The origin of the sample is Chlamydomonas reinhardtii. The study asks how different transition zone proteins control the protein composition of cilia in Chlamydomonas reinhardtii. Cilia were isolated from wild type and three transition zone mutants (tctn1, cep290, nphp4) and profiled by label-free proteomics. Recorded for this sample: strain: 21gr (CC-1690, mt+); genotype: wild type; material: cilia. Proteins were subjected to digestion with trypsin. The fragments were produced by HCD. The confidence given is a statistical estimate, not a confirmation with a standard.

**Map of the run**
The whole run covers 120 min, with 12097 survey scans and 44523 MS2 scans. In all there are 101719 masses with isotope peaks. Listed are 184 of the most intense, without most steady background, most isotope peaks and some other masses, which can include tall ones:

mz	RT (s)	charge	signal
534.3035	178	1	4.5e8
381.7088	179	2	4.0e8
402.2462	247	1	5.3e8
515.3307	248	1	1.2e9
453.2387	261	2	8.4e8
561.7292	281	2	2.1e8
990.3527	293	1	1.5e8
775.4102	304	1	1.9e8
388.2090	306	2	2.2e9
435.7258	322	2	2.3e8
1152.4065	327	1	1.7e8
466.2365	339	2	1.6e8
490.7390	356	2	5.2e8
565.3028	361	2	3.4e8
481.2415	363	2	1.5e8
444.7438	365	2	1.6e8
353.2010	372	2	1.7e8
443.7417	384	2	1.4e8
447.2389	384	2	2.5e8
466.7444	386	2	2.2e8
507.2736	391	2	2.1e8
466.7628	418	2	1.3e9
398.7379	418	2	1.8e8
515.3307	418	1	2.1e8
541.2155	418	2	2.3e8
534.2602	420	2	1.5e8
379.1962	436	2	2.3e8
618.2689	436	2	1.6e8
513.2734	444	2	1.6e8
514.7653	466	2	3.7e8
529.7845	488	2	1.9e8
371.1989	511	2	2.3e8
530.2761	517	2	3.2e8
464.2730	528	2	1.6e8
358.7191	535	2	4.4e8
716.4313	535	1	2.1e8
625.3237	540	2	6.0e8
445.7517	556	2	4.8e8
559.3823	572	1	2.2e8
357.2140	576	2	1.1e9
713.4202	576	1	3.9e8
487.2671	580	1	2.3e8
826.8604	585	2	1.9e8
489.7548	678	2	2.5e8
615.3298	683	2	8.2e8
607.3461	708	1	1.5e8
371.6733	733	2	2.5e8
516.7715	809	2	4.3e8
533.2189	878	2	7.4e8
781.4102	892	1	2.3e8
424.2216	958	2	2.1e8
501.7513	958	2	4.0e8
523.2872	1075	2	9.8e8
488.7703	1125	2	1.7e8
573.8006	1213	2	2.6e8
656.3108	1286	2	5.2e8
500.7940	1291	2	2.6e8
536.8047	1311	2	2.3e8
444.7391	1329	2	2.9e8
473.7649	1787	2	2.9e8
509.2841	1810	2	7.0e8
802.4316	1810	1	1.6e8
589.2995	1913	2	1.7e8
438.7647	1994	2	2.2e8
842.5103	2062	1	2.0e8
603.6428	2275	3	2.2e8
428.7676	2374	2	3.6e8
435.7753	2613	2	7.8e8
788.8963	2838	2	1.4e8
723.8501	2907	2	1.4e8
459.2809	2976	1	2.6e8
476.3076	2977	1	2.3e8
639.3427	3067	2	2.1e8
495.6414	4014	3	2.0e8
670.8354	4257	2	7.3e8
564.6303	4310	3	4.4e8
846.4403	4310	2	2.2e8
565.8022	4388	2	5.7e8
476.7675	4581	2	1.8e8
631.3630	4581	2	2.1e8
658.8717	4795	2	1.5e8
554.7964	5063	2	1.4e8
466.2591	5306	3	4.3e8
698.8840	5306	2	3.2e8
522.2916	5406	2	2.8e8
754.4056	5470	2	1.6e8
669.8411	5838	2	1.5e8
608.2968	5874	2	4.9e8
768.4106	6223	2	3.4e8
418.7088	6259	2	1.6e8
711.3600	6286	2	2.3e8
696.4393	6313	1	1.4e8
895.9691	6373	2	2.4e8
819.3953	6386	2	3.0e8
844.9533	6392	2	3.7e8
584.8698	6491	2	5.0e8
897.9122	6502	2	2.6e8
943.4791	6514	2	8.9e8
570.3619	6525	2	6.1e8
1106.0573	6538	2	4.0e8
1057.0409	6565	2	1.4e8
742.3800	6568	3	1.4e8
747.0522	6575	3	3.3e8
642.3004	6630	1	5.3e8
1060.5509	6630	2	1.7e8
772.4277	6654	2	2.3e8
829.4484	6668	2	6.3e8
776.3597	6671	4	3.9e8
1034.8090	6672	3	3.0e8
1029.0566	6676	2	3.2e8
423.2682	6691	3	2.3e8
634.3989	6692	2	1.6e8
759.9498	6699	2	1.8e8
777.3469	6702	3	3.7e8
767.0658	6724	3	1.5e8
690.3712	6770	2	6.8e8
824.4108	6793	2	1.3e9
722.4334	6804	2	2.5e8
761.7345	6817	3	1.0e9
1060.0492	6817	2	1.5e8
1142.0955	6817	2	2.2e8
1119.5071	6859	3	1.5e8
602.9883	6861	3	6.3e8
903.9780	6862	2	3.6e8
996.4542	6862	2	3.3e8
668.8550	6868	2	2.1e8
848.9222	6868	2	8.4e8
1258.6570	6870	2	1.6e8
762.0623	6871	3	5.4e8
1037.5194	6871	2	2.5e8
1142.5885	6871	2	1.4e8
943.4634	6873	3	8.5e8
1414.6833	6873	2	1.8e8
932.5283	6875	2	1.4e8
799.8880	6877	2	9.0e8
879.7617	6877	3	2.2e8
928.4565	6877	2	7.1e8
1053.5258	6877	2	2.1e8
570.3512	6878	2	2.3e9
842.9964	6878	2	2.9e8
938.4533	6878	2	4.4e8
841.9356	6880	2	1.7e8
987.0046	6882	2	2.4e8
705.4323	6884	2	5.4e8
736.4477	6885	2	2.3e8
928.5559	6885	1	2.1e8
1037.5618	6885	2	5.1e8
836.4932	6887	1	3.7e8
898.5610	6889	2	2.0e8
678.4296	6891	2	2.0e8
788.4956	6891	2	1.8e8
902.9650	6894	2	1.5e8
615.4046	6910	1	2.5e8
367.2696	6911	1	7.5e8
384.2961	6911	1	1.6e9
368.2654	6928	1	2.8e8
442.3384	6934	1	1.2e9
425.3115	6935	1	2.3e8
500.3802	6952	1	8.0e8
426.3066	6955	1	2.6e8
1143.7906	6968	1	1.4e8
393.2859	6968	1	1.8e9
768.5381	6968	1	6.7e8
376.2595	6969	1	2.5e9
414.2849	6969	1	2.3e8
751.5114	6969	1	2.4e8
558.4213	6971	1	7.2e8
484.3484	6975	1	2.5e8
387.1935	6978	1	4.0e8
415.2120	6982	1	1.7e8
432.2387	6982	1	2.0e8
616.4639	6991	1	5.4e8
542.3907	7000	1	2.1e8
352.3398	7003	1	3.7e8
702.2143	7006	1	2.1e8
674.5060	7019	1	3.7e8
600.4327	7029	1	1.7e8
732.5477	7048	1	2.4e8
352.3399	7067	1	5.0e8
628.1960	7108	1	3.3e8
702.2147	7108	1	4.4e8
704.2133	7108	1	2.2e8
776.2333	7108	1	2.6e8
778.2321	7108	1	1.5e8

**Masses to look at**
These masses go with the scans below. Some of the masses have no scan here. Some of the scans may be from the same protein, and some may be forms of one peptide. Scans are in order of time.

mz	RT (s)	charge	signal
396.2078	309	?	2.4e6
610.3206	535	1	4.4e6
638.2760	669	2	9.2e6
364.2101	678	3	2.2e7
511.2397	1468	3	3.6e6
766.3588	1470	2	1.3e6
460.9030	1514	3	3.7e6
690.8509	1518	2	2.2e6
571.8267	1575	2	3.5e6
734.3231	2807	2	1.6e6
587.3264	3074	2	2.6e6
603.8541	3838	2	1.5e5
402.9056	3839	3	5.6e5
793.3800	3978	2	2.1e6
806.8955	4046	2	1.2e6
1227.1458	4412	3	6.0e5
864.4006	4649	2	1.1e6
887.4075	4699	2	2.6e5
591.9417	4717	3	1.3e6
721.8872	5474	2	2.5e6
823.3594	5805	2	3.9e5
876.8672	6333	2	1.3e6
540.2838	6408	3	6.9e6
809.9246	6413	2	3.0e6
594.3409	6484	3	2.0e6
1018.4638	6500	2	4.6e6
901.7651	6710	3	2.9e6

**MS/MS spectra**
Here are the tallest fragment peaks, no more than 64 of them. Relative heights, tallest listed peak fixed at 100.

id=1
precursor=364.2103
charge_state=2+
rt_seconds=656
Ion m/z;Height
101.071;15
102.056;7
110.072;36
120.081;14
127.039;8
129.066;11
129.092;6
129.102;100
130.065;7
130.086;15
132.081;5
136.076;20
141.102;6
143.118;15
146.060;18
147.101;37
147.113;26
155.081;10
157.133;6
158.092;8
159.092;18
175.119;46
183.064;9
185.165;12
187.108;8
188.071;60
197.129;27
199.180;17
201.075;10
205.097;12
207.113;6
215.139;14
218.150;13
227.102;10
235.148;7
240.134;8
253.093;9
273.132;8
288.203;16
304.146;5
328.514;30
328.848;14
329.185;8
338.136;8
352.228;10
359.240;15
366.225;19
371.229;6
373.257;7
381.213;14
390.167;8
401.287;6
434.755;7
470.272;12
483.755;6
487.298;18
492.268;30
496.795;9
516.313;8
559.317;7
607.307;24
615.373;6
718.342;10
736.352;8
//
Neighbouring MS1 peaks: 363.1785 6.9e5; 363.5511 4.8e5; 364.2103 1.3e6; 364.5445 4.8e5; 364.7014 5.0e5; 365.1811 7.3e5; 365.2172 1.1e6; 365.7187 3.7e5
Assigned peaks: no assignments
Top hit: unassigned

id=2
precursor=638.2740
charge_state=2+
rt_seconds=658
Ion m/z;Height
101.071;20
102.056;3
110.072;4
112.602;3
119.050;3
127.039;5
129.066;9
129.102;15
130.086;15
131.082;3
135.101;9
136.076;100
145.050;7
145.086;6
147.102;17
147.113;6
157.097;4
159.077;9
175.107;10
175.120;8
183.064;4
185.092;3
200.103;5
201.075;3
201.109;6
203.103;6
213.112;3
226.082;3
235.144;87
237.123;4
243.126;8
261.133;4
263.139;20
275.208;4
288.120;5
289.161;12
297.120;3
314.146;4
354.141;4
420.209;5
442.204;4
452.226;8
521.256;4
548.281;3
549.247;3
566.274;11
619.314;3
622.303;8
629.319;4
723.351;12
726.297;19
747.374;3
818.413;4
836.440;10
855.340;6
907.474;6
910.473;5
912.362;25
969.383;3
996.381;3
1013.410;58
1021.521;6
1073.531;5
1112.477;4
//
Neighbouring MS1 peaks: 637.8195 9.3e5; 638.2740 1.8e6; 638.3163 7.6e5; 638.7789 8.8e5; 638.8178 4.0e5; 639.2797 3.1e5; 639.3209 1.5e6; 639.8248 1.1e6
Assigned peaks: 175.120 = y1 +R | 289.161 = y3 +GG | 452.226 = y4 +Y | 726.297 = y6 +C(+57.02)N | 855.340 = y7 +E | 912.362 = y8 +G | 1013.410 = y9 +T | 1112.477 = y10 +V | 263.139 = b2 +YV | 549.247 = y5-NH3 | 996.381 = y9-NH3 | 969.383 = b8-H2O | 235.144 = a2 | 131.082 = int TG-CO | 159.077 = int TG | 288.120 = int TGE | 102.056 = imm. E | 136.076 = imm. Y
Top hit: YVTGEC(+57.02)NYGGR
Posterior probability: 0.99
Next best: none
Another precursor seems to contribute: QESLAQASGAASR (2+), giving 548.281 = y6 | 619.314 = y7 | 747.374 = y8 | 818.413 = y9

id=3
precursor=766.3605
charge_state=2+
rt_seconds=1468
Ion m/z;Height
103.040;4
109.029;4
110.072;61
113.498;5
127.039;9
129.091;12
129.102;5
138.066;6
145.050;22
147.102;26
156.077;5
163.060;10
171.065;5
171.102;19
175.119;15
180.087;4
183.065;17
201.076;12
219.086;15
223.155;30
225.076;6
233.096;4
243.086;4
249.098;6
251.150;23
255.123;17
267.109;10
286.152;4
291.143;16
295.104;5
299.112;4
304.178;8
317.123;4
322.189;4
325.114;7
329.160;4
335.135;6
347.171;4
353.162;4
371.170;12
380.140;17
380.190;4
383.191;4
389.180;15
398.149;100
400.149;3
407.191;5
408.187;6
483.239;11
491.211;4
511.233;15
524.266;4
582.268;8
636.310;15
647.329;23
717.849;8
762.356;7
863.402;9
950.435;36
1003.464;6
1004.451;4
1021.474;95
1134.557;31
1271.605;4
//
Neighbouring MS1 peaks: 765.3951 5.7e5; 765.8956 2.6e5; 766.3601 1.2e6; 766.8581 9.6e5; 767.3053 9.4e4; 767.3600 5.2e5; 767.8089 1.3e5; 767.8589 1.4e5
Assigned peaks: 175.119 = y1 +R | 647.329 = y5 | 762.356 = y6 +D | 863.402 = y7 +T | 950.435 = y8 +S | 1021.474 = y9 +A | 1134.557 = y10 +I | 1271.605 = y11 +H | 636.310 = y11^2 | 398.149 = b3 +MEH | 511.233 = b4 +I | 582.268 = b5 +A | 286.152 = y2-NH3 | 1003.464 = y9-H2O | 1004.451 = y9-NH3 | 380.140 = b3-H2O | 233.096 = a2 | 483.239 = a4 | 223.155 = int HI-CO | 249.098 = int EH-H2O | 251.150 = int HI | 267.109 = int EH | 322.189 = int HIA | 380.190 = int EHI | 110.072 = imm. H
Top hit: MEHIASTDC(+57.02)ALQR
Posterior probability: 0.90
Next best: none

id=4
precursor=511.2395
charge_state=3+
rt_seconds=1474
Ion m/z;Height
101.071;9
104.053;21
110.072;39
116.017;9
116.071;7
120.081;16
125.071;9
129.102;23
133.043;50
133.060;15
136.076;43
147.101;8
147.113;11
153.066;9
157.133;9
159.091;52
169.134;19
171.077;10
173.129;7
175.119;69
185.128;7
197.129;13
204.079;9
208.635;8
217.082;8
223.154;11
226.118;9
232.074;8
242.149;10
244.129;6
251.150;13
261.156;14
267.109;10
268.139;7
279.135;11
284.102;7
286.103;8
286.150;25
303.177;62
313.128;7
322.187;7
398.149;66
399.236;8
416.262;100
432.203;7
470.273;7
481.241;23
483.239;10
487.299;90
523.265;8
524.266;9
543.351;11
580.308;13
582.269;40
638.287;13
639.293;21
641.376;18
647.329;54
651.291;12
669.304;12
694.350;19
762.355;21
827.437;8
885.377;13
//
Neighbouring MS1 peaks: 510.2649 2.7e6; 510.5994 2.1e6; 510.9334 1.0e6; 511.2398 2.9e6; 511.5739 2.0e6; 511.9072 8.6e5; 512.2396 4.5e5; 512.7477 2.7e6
Same neutral mass as scan 3, in a different charge state and at about the same time. Recurring here: scan 3's b3, b5, y1, y5 and y6.
Assigned peaks: 175.119 = y1 +R | 303.177 = y2 +Q | 416.262 = y3 +L | 208.635 = y3^2 | 487.299 = y4 +A | 647.329 = y5 +C(+57.02) | 762.355 = y6 +D | 432.203 = y7^2 +T | 398.149 = b3 +MEH | 582.269 = b5 +IA | 669.304 = b6 +S | 885.377 = b8 +TD | 286.150 = y2-NH3 | 399.236 = y3-NH3 | 470.273 = y4-NH3 | 651.291 = b6-H2O | 157.133 = int IA-CO | 185.128 = int IA | 204.079 = int C(+57.02)A-CO | 217.082 = int TD | 223.154 = int HI-CO | 232.074 = int C(+57.02)A | 242.149 = int LQ | 251.150 = int HI | 267.109 = int EH | 322.187 = int HIA | 101.071 = imm. Q | 104.053 = imm. M | 110.072 = imm. H | 133.043 = imm. C(cam)
Top hit: MEHIASTDC(+57.02)ALQR
Posterior probability: 0.99
Next best: none

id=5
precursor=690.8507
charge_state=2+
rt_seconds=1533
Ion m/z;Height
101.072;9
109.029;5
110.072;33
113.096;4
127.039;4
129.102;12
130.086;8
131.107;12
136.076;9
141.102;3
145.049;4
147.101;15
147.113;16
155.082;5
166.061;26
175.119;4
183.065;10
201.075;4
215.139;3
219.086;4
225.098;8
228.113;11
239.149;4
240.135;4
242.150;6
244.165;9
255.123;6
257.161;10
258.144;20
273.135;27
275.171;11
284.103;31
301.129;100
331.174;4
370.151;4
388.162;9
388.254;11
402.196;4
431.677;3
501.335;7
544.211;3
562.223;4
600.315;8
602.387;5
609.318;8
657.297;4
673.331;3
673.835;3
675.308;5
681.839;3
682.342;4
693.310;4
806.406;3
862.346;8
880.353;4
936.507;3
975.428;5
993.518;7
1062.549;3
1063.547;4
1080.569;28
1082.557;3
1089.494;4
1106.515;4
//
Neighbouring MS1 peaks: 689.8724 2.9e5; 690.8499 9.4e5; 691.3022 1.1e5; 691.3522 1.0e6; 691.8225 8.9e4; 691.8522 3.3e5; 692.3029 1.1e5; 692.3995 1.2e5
Assigned peaks: 147.113 = y1 +K | 275.171 = y2 +Q | 388.254 = y3 +L | 501.335 = y4 +L | 602.387 = y5 +T | 936.507 = y9 | 1080.569 = y11 +SG | 609.318 = y12^2 +H | 301.129 = b2 +YH | 388.162 = b3 +S | 880.353 = b9 | 1106.515 = b11 +LL | 129.102 = y1-H2O | 130.086 = y1-NH3 | 257.161 = y2-H2O | 258.144 = y2-NH3 | 1062.549 = y11-H2O | 1063.547 = y11-NH3 | 600.315 = y12-H2O^2 | 370.151 = b3-H2O | 862.346 = b9-H2O | 431.677 = b9-H2O^2 | 975.428 = b10-H2O | 273.135 = a2 | 681.839 = p-H2O^2 | 682.342 = p-NH3^2 | 215.139 = int TL | 225.098 = int HS | 242.150 = int LQ | 101.072 = imm. Q | 110.072 = imm. H | 136.076 = imm. Y
Top hit: YHSGGGGYTLLQK
Posterior probability: 0.99
Next best: none

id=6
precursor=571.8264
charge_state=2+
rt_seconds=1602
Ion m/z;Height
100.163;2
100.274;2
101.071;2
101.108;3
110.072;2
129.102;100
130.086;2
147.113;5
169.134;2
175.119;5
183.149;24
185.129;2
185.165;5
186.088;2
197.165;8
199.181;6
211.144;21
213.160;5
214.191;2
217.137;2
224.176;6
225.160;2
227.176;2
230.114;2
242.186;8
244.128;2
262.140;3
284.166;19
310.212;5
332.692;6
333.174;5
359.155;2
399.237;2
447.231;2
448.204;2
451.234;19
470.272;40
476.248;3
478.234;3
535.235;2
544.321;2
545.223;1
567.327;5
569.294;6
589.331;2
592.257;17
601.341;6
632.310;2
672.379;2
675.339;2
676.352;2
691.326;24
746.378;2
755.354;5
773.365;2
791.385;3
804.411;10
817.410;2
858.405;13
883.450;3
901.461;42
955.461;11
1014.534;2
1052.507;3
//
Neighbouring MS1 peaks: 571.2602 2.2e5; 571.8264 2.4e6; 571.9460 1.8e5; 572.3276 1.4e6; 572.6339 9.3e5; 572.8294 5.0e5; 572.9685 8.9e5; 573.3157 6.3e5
Assigned peaks: 147.113 = y1 +K | 262.140 = y2 +D | 333.174 = y3 +A | 448.204 = y4 +D | 535.235 = y5 +S | 592.257 = y6 +G | 691.326 = y7 +V | 804.411 = y8 +L | 901.461 = y9 +P | 451.234 = y9^2 | 242.186 = b2 +KI | 129.102 = y1-H2O | 130.086 = y1-NH3 | 244.128 = y2-H2O | 883.450 = y9-H2O | 224.176 = b2-H2O | 225.160 = b2-NH3 | 101.108 = a1 | 214.191 = a2 | 310.212 = int PLV | 359.155 = int VGSD | 569.294 = int PLVGSD
Top hit: KIPLVGSDADK
Posterior probability: 0.99
Next best: none

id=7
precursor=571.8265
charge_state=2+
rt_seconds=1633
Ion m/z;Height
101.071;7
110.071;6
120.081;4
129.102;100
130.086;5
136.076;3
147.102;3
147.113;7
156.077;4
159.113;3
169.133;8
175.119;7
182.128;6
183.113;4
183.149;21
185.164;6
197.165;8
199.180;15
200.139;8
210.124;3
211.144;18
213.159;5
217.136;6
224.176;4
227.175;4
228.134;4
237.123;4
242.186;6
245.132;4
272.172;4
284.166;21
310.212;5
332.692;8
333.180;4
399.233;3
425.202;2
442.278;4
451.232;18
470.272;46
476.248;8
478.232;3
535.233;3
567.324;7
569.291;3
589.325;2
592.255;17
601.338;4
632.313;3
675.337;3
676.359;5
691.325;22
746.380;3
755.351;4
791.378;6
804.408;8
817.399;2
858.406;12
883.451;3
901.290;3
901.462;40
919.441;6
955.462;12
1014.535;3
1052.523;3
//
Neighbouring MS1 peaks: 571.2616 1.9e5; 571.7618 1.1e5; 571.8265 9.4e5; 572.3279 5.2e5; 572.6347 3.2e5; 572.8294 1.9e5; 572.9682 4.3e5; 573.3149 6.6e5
The same precursor as scan 6. The peaks in common include that scan's y1, y3, y5, y6, y7, y8, y9 and y9^2.
Assigned peaks: 147.113 = y1 +K | 333.180 = y3 +AD | 535.233 = y5 +SD | 592.255 = y6 +G | 691.325 = y7 +V | 804.408 = y8 +L | 901.462 = y9 +P | 451.232 = y9^2 | 1014.535 = y10 +I | 242.186 = b2 +KI | 129.102 = y1-H2O | 130.086 = y1-NH3 | 883.451 = y9-H2O | 224.176 = b2-H2O | 310.212 = int PLV | 569.291 = int PLVGSD
Top hit: KIPLVGSDADK
Posterior probability: 0.99
Next best: none

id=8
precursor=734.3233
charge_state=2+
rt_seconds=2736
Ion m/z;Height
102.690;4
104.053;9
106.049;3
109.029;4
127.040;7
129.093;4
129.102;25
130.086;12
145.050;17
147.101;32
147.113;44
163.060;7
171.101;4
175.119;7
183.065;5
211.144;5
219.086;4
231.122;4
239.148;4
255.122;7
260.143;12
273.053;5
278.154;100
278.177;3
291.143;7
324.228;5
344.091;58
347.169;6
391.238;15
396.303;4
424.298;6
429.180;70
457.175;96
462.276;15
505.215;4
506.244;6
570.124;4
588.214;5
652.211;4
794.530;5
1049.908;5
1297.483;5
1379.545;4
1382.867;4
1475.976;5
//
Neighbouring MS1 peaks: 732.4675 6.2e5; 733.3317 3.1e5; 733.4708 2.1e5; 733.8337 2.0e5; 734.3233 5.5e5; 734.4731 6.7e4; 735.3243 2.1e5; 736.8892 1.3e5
Assigned peaks: no assignments
Top hit: none found

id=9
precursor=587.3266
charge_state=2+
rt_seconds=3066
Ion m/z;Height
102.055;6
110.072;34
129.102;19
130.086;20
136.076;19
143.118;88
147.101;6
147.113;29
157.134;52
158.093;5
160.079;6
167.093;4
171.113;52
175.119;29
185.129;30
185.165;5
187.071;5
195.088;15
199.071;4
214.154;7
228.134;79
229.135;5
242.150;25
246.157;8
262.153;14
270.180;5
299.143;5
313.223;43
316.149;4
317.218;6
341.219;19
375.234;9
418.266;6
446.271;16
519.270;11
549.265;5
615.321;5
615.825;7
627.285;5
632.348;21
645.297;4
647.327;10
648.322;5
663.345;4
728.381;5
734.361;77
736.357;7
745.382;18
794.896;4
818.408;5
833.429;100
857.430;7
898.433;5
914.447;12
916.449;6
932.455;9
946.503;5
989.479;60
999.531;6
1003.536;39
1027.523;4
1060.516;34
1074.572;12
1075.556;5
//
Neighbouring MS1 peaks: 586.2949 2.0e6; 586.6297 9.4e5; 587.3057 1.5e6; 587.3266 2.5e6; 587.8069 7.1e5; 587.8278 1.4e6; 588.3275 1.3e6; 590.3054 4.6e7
Assigned peaks: 175.119 = y1 +R | 246.157 = y2 +A | 519.270 = y4 +C(+57.02)L | 647.327 = y5 +Q | 734.361 = y6 +S | 833.429 = y7 +V | 1003.536 = y9 +GI | 1074.572 = y10 +A | 171.113 = b2 +VA | 228.134 = b3 +G | 341.219 = b4 +I | 999.531 = b10 | 158.093 = y1-NH3 | 143.118 = a2 | 313.223 = a4 | 157.134 = int LA-CO | 185.129 = int LA | 242.150 = int AGI | 270.180 = int GIV
Top hit: VAGIVSQC(+57.02)LAR
Posterior probability: 0.99
Next best: none

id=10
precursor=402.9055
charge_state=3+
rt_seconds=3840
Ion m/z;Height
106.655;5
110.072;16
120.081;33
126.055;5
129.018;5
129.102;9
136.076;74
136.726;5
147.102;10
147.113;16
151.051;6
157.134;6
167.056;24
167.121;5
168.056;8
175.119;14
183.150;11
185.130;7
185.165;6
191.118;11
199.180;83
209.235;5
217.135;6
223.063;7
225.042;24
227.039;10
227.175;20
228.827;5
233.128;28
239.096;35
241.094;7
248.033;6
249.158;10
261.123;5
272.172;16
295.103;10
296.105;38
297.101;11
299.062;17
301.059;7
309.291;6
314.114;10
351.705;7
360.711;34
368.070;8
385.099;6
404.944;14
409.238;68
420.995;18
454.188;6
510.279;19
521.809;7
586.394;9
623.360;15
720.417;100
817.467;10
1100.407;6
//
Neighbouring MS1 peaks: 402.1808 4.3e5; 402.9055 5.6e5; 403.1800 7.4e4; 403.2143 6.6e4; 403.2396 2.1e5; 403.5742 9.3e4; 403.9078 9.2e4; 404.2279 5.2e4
Assigned peaks: 175.119 = y1 +R | 272.172 = y2 +P | 510.279 = y4 +TH | 623.360 = y5 +L | 720.417 = y6 +P | 360.711 = y6^2 | 817.467 = y7 +P | 227.175 = b2 +LI | 351.705 = y6-H2O^2 | 199.180 = a2 | 233.128 = int YP-CO | 261.123 = int YP | 110.072 = imm. H | 136.076 = imm. Y
Top hit: LIYPPLTHPR
Posterior probability: 0.99
Next best: none

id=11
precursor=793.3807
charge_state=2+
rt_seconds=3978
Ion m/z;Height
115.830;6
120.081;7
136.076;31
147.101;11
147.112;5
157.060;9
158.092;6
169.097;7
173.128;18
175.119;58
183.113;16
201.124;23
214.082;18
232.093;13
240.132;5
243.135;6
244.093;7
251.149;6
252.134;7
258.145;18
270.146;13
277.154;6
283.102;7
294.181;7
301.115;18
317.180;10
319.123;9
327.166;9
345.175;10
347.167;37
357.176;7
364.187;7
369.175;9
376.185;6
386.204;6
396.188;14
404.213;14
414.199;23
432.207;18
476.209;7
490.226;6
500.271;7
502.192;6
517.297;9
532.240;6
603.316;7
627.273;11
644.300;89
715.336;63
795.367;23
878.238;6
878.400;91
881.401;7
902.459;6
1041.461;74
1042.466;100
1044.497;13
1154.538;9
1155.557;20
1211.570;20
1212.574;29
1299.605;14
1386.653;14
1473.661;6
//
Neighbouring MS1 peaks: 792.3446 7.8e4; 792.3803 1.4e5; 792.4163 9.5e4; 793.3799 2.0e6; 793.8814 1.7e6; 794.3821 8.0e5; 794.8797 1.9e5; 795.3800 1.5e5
Assigned peaks: 175.119 = y1 +R | 347.167 = y3 +GD | 476.209 = y4 +E | 644.300 = y6 +PA | 715.336 = y7 +A | 878.400 = y8 +Y | 1041.461 = y9 +Y | 1154.538 = y10 +L | 1211.570 = y11 +G | 201.124 = b2 +LS | 432.207 = b5 +SSG | 158.092 = y1-NH3 | 627.273 = y6-NH3 | 183.113 = b2-H2O | 270.146 = b3-H2O | 357.176 = b4-H2O | 414.199 = b5-H2O | 173.128 = a2 | 404.213 = a5 | 169.097 = int AP | 214.082 = int SSG-H2O | 232.093 = int SSG | 240.132 = int APA | 258.145 = int SGL | 277.154 = int LY | 319.123 = int SSSG | 345.175 = int SSGL | 369.175 = int APAE | 136.076 = imm. Y | 1212.574 = y11 M+1
Top hit: LSSSGLYYAPAEGDR
Posterior probability: 0.99
Next best: none

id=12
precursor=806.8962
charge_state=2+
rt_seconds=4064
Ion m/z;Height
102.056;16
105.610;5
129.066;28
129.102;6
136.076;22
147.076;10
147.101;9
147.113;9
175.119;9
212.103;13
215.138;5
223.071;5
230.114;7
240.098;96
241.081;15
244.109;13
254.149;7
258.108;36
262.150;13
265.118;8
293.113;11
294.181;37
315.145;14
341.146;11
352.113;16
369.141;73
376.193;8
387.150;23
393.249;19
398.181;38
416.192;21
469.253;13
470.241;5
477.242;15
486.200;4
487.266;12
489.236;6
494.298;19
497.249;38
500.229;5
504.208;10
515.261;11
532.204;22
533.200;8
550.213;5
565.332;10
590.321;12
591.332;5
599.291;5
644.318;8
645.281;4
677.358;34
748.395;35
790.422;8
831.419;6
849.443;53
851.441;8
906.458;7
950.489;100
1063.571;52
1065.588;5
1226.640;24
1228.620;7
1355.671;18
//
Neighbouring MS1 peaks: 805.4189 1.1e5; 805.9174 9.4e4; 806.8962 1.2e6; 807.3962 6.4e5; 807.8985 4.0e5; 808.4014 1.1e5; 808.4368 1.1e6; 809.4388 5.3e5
Assigned peaks: 175.119 = y1 +R | 262.150 = y2 +S | 376.193 = y3 +N | 477.242 = y4 +T | 590.321 = y5 +L | 677.358 = y6 +S | 748.395 = y7 +A | 849.443 = y8 +T | 950.489 = y9 +T | 1063.571 = y10 +L | 1226.640 = y11 +Y | 1355.671 = y12 +E | 258.108 = b2 +EQ | 387.150 = b3 +E | 550.213 = b4 +Y | 240.098 = b2-H2O | 241.081 = b2-NH3 | 369.141 = b3-H2O | 532.204 = b4-H2O | 645.281 = b5-H2O | 102.056 = a1 | 230.114 = a2 | 215.138 = int LT | 265.118 = int EY-CO | 293.113 = int EY | 136.076 = imm. Y
Top hit: EQEYLTTASLTNSR
Posterior probability: 0.99
Next best: none

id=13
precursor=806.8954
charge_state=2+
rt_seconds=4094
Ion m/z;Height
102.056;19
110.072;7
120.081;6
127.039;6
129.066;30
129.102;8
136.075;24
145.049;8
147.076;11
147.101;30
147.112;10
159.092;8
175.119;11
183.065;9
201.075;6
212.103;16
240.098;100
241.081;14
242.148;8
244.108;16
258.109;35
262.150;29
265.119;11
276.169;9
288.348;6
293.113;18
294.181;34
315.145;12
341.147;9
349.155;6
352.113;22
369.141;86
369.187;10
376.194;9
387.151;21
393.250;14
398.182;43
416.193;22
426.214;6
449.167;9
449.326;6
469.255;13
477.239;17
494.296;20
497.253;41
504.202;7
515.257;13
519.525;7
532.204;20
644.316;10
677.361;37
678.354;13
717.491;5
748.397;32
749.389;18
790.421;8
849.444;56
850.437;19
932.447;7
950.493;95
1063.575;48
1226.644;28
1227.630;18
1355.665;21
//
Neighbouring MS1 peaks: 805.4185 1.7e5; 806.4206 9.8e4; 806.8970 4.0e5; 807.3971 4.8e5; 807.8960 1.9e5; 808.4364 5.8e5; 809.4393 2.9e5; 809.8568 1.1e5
The same precursor as scan 12. The peaks in common include that scan's y4, y6, y7, y8, y9, y10, y11 and y12.
Assigned peaks: 175.119 = y1 +R | 262.150 = y2 +S | 376.194 = y3 +N | 477.239 = y4 +T | 677.361 = y6 +SL | 748.397 = y7 +A | 849.444 = y8 +T | 950.493 = y9 +T | 1063.575 = y10 +L | 1226.644 = y11 +Y | 1355.665 = y12 +E | 678.354 = y12^2 | 258.109 = b2 +EQ | 387.151 = b3 +E | 240.098 = b2-H2O | 241.081 = b2-NH3 | 369.141 = b3-H2O | 532.204 = b4-H2O | 102.056 = a1 | 265.119 = int EY-CO | 293.113 = int EY | 136.075 = imm. Y
Top hit: EQEYLTTASLTNSR
Posterior probability: 0.99
Next best: none

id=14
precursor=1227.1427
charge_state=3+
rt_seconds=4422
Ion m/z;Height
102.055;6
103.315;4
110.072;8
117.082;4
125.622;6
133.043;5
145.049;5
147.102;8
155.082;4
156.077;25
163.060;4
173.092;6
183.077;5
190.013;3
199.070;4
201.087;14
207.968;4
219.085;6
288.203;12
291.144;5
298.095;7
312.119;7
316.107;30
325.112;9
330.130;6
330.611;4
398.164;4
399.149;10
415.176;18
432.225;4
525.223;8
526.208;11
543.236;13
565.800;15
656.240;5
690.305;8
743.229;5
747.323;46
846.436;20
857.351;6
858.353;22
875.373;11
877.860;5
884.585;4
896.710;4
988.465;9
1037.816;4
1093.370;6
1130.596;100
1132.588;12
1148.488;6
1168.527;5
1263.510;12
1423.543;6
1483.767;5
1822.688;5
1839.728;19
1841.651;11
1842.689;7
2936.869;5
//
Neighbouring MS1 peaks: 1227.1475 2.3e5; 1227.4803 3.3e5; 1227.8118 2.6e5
Assigned peaks: no assignments
Top hit: not identified

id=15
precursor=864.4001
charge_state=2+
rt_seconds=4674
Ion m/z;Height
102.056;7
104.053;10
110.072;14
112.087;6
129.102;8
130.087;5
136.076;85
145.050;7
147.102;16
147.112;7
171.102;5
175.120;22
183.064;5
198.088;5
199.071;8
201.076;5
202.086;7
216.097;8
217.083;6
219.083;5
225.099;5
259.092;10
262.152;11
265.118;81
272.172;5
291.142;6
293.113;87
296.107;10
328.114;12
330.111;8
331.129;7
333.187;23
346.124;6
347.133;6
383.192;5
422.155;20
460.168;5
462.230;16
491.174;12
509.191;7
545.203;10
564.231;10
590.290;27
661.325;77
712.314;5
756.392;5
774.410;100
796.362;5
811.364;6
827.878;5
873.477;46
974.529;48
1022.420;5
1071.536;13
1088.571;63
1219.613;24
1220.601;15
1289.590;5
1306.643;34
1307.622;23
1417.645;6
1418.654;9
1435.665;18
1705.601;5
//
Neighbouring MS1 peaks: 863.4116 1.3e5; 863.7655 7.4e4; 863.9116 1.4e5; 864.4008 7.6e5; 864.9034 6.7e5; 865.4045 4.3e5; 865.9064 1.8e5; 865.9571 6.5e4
Assigned peaks: 175.120 = y1 +R | 262.152 = y2 +S | 333.187 = y3 +A | 462.230 = y4 +E | 590.290 = y5 +Q | 661.325 = y6 +A | 774.410 = y7 +L | 873.477 = y8 +V | 974.529 = y9 +T | 1088.571 = y10 +N | 1219.613 = y11 +M | 1306.643 = y12 +S | 1435.665 = y13 +E | 293.113 = b2 +YE | 422.155 = b3 +E | 509.191 = b4 +S | 756.392 = y7-H2O | 1071.536 = y10-NH3 | 1418.654 = y13-NH3 | 491.174 = b4-H2O | 265.118 = a2 | 198.088 = int NT-H2O | 199.071 = int ES-H2O | 216.097 = int NT | 217.083 = int ES | 259.092 = int EE | 328.114 = int EES-H2O | 346.124 = int EES | 102.056 = imm. E | 104.053 = imm. M | 112.087 = imm. R-NH3 | 136.076 = imm. Y
Top hit: YEESMNTVLAQEASR
Posterior probability: 0.99
Next best: none

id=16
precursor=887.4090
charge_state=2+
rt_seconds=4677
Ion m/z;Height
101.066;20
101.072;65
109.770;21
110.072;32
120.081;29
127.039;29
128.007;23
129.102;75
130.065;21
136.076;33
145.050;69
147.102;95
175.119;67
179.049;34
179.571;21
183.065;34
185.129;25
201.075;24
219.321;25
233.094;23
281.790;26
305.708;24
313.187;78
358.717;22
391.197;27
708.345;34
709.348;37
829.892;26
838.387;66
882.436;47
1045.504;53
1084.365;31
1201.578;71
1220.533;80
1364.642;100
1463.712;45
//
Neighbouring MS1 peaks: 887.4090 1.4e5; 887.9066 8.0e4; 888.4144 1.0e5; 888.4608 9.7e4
Assigned peaks: 175.119 = y1 +R | 708.345 = y5 | 1220.533 = y9 | 391.197 = b3 +KFD | 110.072 = imm. H | 120.081 = imm. F | 136.076 = imm. Y
Top hit: KFDYPHYDC(+57.02)PLYR
Posterior probability: 0.90
Next best: none

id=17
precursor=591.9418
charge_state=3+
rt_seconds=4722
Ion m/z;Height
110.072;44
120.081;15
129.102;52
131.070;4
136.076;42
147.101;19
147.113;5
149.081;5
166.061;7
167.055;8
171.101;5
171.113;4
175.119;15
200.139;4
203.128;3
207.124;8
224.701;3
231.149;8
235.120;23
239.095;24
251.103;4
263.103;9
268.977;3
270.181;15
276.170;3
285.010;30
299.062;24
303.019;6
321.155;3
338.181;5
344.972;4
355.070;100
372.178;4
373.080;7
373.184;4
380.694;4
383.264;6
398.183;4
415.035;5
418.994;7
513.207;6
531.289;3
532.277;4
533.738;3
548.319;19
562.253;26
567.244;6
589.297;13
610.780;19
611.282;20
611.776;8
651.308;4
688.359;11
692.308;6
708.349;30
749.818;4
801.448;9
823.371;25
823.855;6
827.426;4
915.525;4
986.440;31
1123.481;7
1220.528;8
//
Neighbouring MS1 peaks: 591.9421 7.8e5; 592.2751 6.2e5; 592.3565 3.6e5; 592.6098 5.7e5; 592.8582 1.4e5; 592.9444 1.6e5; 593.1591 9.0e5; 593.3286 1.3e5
Assigned peaks: 175.119 = y1 +R | 338.181 = y2 +Y | 548.319 = y4 +PL | 708.349 = y5 +C(+57.02) | 823.371 = y6 +D | 986.440 = y7 +Y | 1123.481 = y8 +H | 562.253 = y8^2 | 610.780 = y9^2 +P | 692.308 = y10^2 +Y | 749.818 = y11^2 +D | 276.170 = b2 +KF | 651.308 = b5 +DYP | 533.738 = b8^2 +HYD | 321.155 = y2-NH3 | 531.289 = y4-NH3 | 373.184 = b3-H2O | 398.183 = int YPH | 513.207 = int DYPH | 110.072 = imm. H | 120.081 = imm. F | 136.076 = imm. Y | 611.282 = y9^2 M+1
Top hit: KFDYPHYDC(+57.02)PLYR
Posterior probability: 0.99
Next best: none

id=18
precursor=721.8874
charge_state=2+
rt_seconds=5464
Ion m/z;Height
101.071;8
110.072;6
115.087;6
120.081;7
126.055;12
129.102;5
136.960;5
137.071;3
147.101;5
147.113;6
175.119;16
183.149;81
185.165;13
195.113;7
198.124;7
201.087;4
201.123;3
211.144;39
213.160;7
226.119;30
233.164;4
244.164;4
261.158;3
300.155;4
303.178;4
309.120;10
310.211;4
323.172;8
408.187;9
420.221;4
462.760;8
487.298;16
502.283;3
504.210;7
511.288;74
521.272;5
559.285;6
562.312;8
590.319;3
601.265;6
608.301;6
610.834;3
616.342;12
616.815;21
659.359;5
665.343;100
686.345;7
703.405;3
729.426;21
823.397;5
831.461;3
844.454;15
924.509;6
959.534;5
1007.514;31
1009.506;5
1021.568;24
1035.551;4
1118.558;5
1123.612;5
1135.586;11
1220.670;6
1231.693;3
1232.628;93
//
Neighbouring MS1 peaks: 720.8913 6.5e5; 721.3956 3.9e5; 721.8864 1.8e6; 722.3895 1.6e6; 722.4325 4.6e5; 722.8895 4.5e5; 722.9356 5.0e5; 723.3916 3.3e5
Assigned peaks: 175.119 = y1 +R | 303.178 = y2 +Q | 487.298 = y4 +AI | 616.342 = y5 +E | 729.426 = y6 +I | 844.454 = y7 +D | 1007.514 = y8 +Y | 1232.628 = y10 +PQ | 616.815 = y10^2 | 665.343 = y11^2 +P | 211.144 = b2 +LP | 1118.558 = y9-NH3 | 559.285 = y9-H2O^2 | 608.301 = y10-NH3^2 | 1009.506 = b9-H2O | 183.149 = a2 | 195.113 = int PP | 198.124 = int PQ-CO | 201.087 = int EA | 226.119 = int PQ | 323.172 = int PPQ | 504.210 = int PQYD | 601.265 = int PPQYD | 101.071 = imm. Q
Top hit: LPPQYDIEAIQR
Posterior probability: 0.99
Next best: none

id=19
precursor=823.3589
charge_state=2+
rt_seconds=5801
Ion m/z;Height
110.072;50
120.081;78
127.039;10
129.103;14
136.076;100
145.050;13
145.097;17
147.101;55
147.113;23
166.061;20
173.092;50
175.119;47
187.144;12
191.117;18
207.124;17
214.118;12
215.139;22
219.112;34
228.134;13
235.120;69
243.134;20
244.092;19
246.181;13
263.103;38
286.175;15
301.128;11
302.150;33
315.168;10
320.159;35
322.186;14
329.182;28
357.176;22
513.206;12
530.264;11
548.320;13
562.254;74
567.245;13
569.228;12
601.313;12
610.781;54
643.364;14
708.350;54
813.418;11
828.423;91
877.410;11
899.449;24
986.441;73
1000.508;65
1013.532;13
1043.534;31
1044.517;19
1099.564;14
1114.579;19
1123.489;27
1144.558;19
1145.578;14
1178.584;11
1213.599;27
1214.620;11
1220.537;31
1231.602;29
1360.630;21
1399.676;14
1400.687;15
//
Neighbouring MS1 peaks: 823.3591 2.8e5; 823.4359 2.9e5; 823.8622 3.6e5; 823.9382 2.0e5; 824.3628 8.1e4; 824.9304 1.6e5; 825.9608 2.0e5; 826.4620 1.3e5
Against scan 16, the neutral mass is about 128.10 Da lighter. Shared peaks include scan 16's y1 and y5. Shifted by that mass: that scan's b3 to 263.103 (b2 here).
Assigned peaks: 175.119 = y1 +R | 548.320 = y4 +PLY | 708.350 = y5 +C(+57.02) | 986.441 = y7 +YD | 562.254 = y8^2 +H | 610.781 = y9^2 +P | 263.103 = b2 +FD | 513.206 = int DYPH | 110.072 = imm. H | 120.081 = imm. F | 136.076 = imm. Y
Top hit: FDYPHYDC(+57.02)PLYR
Posterior probability: 0.99
Next best: none
Another precursor seems to contribute: TALESTGDVEAHLFR (2+), giving 173.092 = b2 | 286.175 = b3 | 322.186 = y2 | 643.364 = y5 | 1043.534 = y9 | 1231.602 = y11

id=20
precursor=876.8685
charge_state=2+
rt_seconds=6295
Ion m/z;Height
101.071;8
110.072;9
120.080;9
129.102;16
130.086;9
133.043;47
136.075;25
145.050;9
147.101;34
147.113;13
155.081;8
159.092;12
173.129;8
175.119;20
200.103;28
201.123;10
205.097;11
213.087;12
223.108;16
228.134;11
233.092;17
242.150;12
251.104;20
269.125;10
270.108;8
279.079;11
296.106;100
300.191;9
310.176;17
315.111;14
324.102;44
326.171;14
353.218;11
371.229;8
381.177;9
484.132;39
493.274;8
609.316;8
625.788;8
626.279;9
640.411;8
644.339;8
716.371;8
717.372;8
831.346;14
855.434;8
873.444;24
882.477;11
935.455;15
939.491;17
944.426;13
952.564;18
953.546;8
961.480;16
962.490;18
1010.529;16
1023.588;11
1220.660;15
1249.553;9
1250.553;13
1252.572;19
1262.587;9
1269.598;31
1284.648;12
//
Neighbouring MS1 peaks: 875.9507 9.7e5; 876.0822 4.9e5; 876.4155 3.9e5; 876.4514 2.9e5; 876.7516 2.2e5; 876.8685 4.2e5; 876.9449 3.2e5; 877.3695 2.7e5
Assigned peaks: 147.113 = y1 +K | 310.176 = y2 +Y | 831.346 = y6 | 1269.598 = y10 | 324.102 = b2 +C(+57.02)Y | 484.132 = b3 +C(+57.02) | 129.102 = y1-H2O | 130.086 = y1-NH3 | 1252.572 = y10-NH3 | 133.043 = a1 | 296.106 = a2 | 326.171 = int PDI | 136.075 = imm. Y
Top hit: C(+57.02)YC(+57.02)PDIINYEDYK
Posterior probability: 0.99
Next best: none

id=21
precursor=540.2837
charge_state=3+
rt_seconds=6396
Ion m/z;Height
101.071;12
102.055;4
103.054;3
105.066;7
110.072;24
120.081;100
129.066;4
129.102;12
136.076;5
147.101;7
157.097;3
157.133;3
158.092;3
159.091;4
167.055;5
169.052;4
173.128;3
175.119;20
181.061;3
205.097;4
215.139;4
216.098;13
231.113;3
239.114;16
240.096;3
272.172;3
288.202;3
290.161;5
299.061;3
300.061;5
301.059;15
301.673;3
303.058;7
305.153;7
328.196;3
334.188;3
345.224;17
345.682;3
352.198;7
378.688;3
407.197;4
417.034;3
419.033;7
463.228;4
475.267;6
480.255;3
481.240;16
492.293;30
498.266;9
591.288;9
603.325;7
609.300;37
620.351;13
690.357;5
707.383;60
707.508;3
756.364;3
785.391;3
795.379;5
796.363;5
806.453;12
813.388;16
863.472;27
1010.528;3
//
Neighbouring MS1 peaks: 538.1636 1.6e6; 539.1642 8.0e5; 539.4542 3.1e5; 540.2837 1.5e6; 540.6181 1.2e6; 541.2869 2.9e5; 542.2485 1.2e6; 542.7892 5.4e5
Assigned peaks: 175.119 = y1 +R | 288.202 = y2 +I | 345.224 = y3 +G | 492.293 = y4 +F | 620.351 = y5 +Q | 707.383 = y6 +S | 806.453 = y7 +V | 863.472 = y8 +G | 239.114 = b2 +HT | 352.198 = b3 +L | 481.240 = b4 +E | 609.300 = b5 +Q | 305.153 = b5^2 | 756.364 = b6 +F | 378.688 = b6^2 | 813.388 = b7 +G | 407.197 = b7^2 | 158.092 = y1-NH3 | 328.196 = y3-NH3 | 475.267 = y4-NH3 | 603.325 = y5-NH3 | 690.357 = y6-NH3 | 345.682 = y6-NH3^2 | 334.188 = b3-H2O | 463.228 = b4-H2O | 591.288 = b5-H2O | 795.379 = b7-H2O | 796.363 = b7-NH3 | 785.391 = a7 | 129.102 = int GV-CO | 157.097 = int GV | 205.097 = int FG | 215.139 = int TL | 216.098 = int SQ | 101.071 = imm. Q | 102.055 = imm. E | 110.072 = imm. H | 120.081 = imm. F
Top hit: HTLEQFGVSQFGIR
Posterior probability: 0.99
Next best: none

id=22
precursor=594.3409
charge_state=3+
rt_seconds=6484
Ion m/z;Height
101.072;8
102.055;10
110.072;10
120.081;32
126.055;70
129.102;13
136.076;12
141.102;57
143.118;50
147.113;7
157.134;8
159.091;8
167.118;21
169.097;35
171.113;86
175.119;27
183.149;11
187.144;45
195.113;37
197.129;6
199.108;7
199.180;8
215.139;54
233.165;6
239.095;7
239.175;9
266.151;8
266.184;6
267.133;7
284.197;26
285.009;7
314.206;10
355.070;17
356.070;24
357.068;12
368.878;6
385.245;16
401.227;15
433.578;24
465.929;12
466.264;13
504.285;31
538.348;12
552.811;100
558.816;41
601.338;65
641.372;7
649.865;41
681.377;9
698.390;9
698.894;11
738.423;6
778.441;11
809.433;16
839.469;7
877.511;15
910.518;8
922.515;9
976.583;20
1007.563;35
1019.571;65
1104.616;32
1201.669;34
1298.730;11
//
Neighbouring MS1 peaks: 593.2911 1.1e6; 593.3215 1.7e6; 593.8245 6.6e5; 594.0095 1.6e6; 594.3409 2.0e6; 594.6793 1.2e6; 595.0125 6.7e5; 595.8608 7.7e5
Assigned peaks: no assignments
Top hit: no reliable match

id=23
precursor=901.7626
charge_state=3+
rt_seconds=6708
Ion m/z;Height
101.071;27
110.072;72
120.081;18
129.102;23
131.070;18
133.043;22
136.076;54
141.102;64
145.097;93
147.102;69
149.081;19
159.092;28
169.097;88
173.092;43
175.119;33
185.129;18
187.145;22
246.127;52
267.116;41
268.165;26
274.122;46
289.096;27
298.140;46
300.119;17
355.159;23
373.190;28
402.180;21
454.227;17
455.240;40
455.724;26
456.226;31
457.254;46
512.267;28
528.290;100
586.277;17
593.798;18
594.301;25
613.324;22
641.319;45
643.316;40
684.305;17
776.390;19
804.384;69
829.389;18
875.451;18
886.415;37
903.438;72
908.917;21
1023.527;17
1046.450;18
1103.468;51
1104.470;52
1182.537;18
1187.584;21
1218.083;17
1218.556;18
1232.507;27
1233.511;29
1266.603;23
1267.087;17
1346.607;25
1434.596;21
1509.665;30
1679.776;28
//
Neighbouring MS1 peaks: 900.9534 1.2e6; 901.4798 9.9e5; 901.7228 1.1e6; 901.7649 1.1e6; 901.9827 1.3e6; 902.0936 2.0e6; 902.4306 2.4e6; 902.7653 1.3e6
Assigned peaks: 175.119 = y1 +R | 457.254 = y4 +GPQ | 528.290 = y5 +A | 643.316 = y6 +D | 829.389 = y7 +W | 886.415 = y8 +G | 1046.450 = y9 +C(+57.02) | 1103.468 = y10 +G | 1232.507 = y11 +E | 173.092 = b2 +TA | 145.097 = a2 | 298.140 = int PAE | 355.159 = int PAEG | 454.227 = int PAEGV | 101.071 = imm. Q | 110.072 = imm. H | 133.043 = imm. C(cam) | 136.076 = imm. Y | 159.092 = imm. W | 1104.470 = y10 M+1 | 1233.511 = y11 M+1
Top hit: TAPAEGVYVHGLYLEGC(+57.02)GWDAGPQR
Posterior probability: 0.90
Next best: none

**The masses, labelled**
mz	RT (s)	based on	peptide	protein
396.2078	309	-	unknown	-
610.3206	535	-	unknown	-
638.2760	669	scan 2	YVTGEC(+57.02)NYGGR	AAA+ ATPase domain-containing protein (A0A2K3CUR8)
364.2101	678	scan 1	unknown	-
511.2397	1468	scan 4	MEHIASTDC(+57.02)ALQR	Uncharacterized protein (A8IKF1)
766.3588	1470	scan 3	MEHIASTDC(+57.02)ALQR	Uncharacterized protein (A8IKF1)
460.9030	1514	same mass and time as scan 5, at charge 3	YHSGGGGYTLLQK	Uncharacterized protein (A8IKF1)
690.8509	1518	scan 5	YHSGGGGYTLLQK	Uncharacterized protein (A8IKF1)
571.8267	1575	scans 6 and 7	KIPLVGSDADK	Uncharacterized protein (A8IKF1)
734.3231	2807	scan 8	unknown	-
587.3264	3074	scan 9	VAGIVSQC(+57.02)LAR	AAA+ ATPase domain-containing protein (A0A2K3CUR8)
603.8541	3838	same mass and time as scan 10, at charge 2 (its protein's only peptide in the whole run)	LIYPPLTHPR	Phosphatidic acid phosphatase type 2/haloperoxidase domain-containing protein (A0A2K3DRZ1) (rests on one peptide)
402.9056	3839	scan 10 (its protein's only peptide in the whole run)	LIYPPLTHPR	Phosphatidic acid phosphatase type 2/haloperoxidase domain-containing protein (A0A2K3DRZ1) (rests on one peptide)
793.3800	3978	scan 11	LSSSGLYYAPAEGDR	AAA+ ATPase domain-containing protein (A0A2K3CUR8)
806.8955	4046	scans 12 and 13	EQEYLTTASLTNSR	Uncharacterized protein (A8IKF1)
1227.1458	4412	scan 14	unknown	-
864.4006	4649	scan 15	YEESMNTVLAQEASR	AAA+ ATPase domain-containing protein (A0A2K3CUR8)
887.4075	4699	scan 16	KFDYPHYDC(+57.02)PLYR	AAA+ ATPase domain-containing protein (A0A2K3CUR8)
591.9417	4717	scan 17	KFDYPHYDC(+57.02)PLYR	AAA+ ATPase domain-containing protein (A0A2K3CUR8)
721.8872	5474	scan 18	LPPQYDIEAIQR	AAA+ ATPase domain-containing protein (A0A2K3CUR8)
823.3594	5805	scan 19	FDYPHYDC(+57.02)PLYR	AAA+ ATPase domain-containing protein (A0A2K3CUR8)
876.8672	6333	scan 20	C(+57.02)YC(+57.02)PDIINYEDYK	AAA+ ATPase domain-containing protein (A0A2K3CUR8)
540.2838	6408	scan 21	HTLEQFGVSQFGIR	Uncharacterized protein (A8IKF1)
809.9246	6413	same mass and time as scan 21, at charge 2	HTLEQFGVSQFGIR	Uncharacterized protein (A8IKF1)
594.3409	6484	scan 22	unknown	-
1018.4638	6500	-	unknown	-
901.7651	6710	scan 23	TAPAEGVYVHGLYLEGC(+57.02)GWDAGPQR	AAA+ ATPase domain-containing protein (A0A2K3CUR8)

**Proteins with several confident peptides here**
- Scans 2, 9, 11, 15, 16, 17, 18, 19, 20 and 23: 9 peptides of AAA+ ATPase domain-containing protein (CHLRE_16g685450v5, A0A2K3CUR8). These scans cover residues 3811-3821, 3838-3865, 3932-3954, 3960-3974, 4102-4126 and 4152-4164 of its 4209 residues.
- Scans 3, 4, 5, 6, 7, 12, 13 and 21: 5 peptides of Uncharacterized protein (CHLRE_12g509100v5, A8IKF1). These scans cover residues 59-82, 87-100, 116-128 and 137-150 of its 159 residues.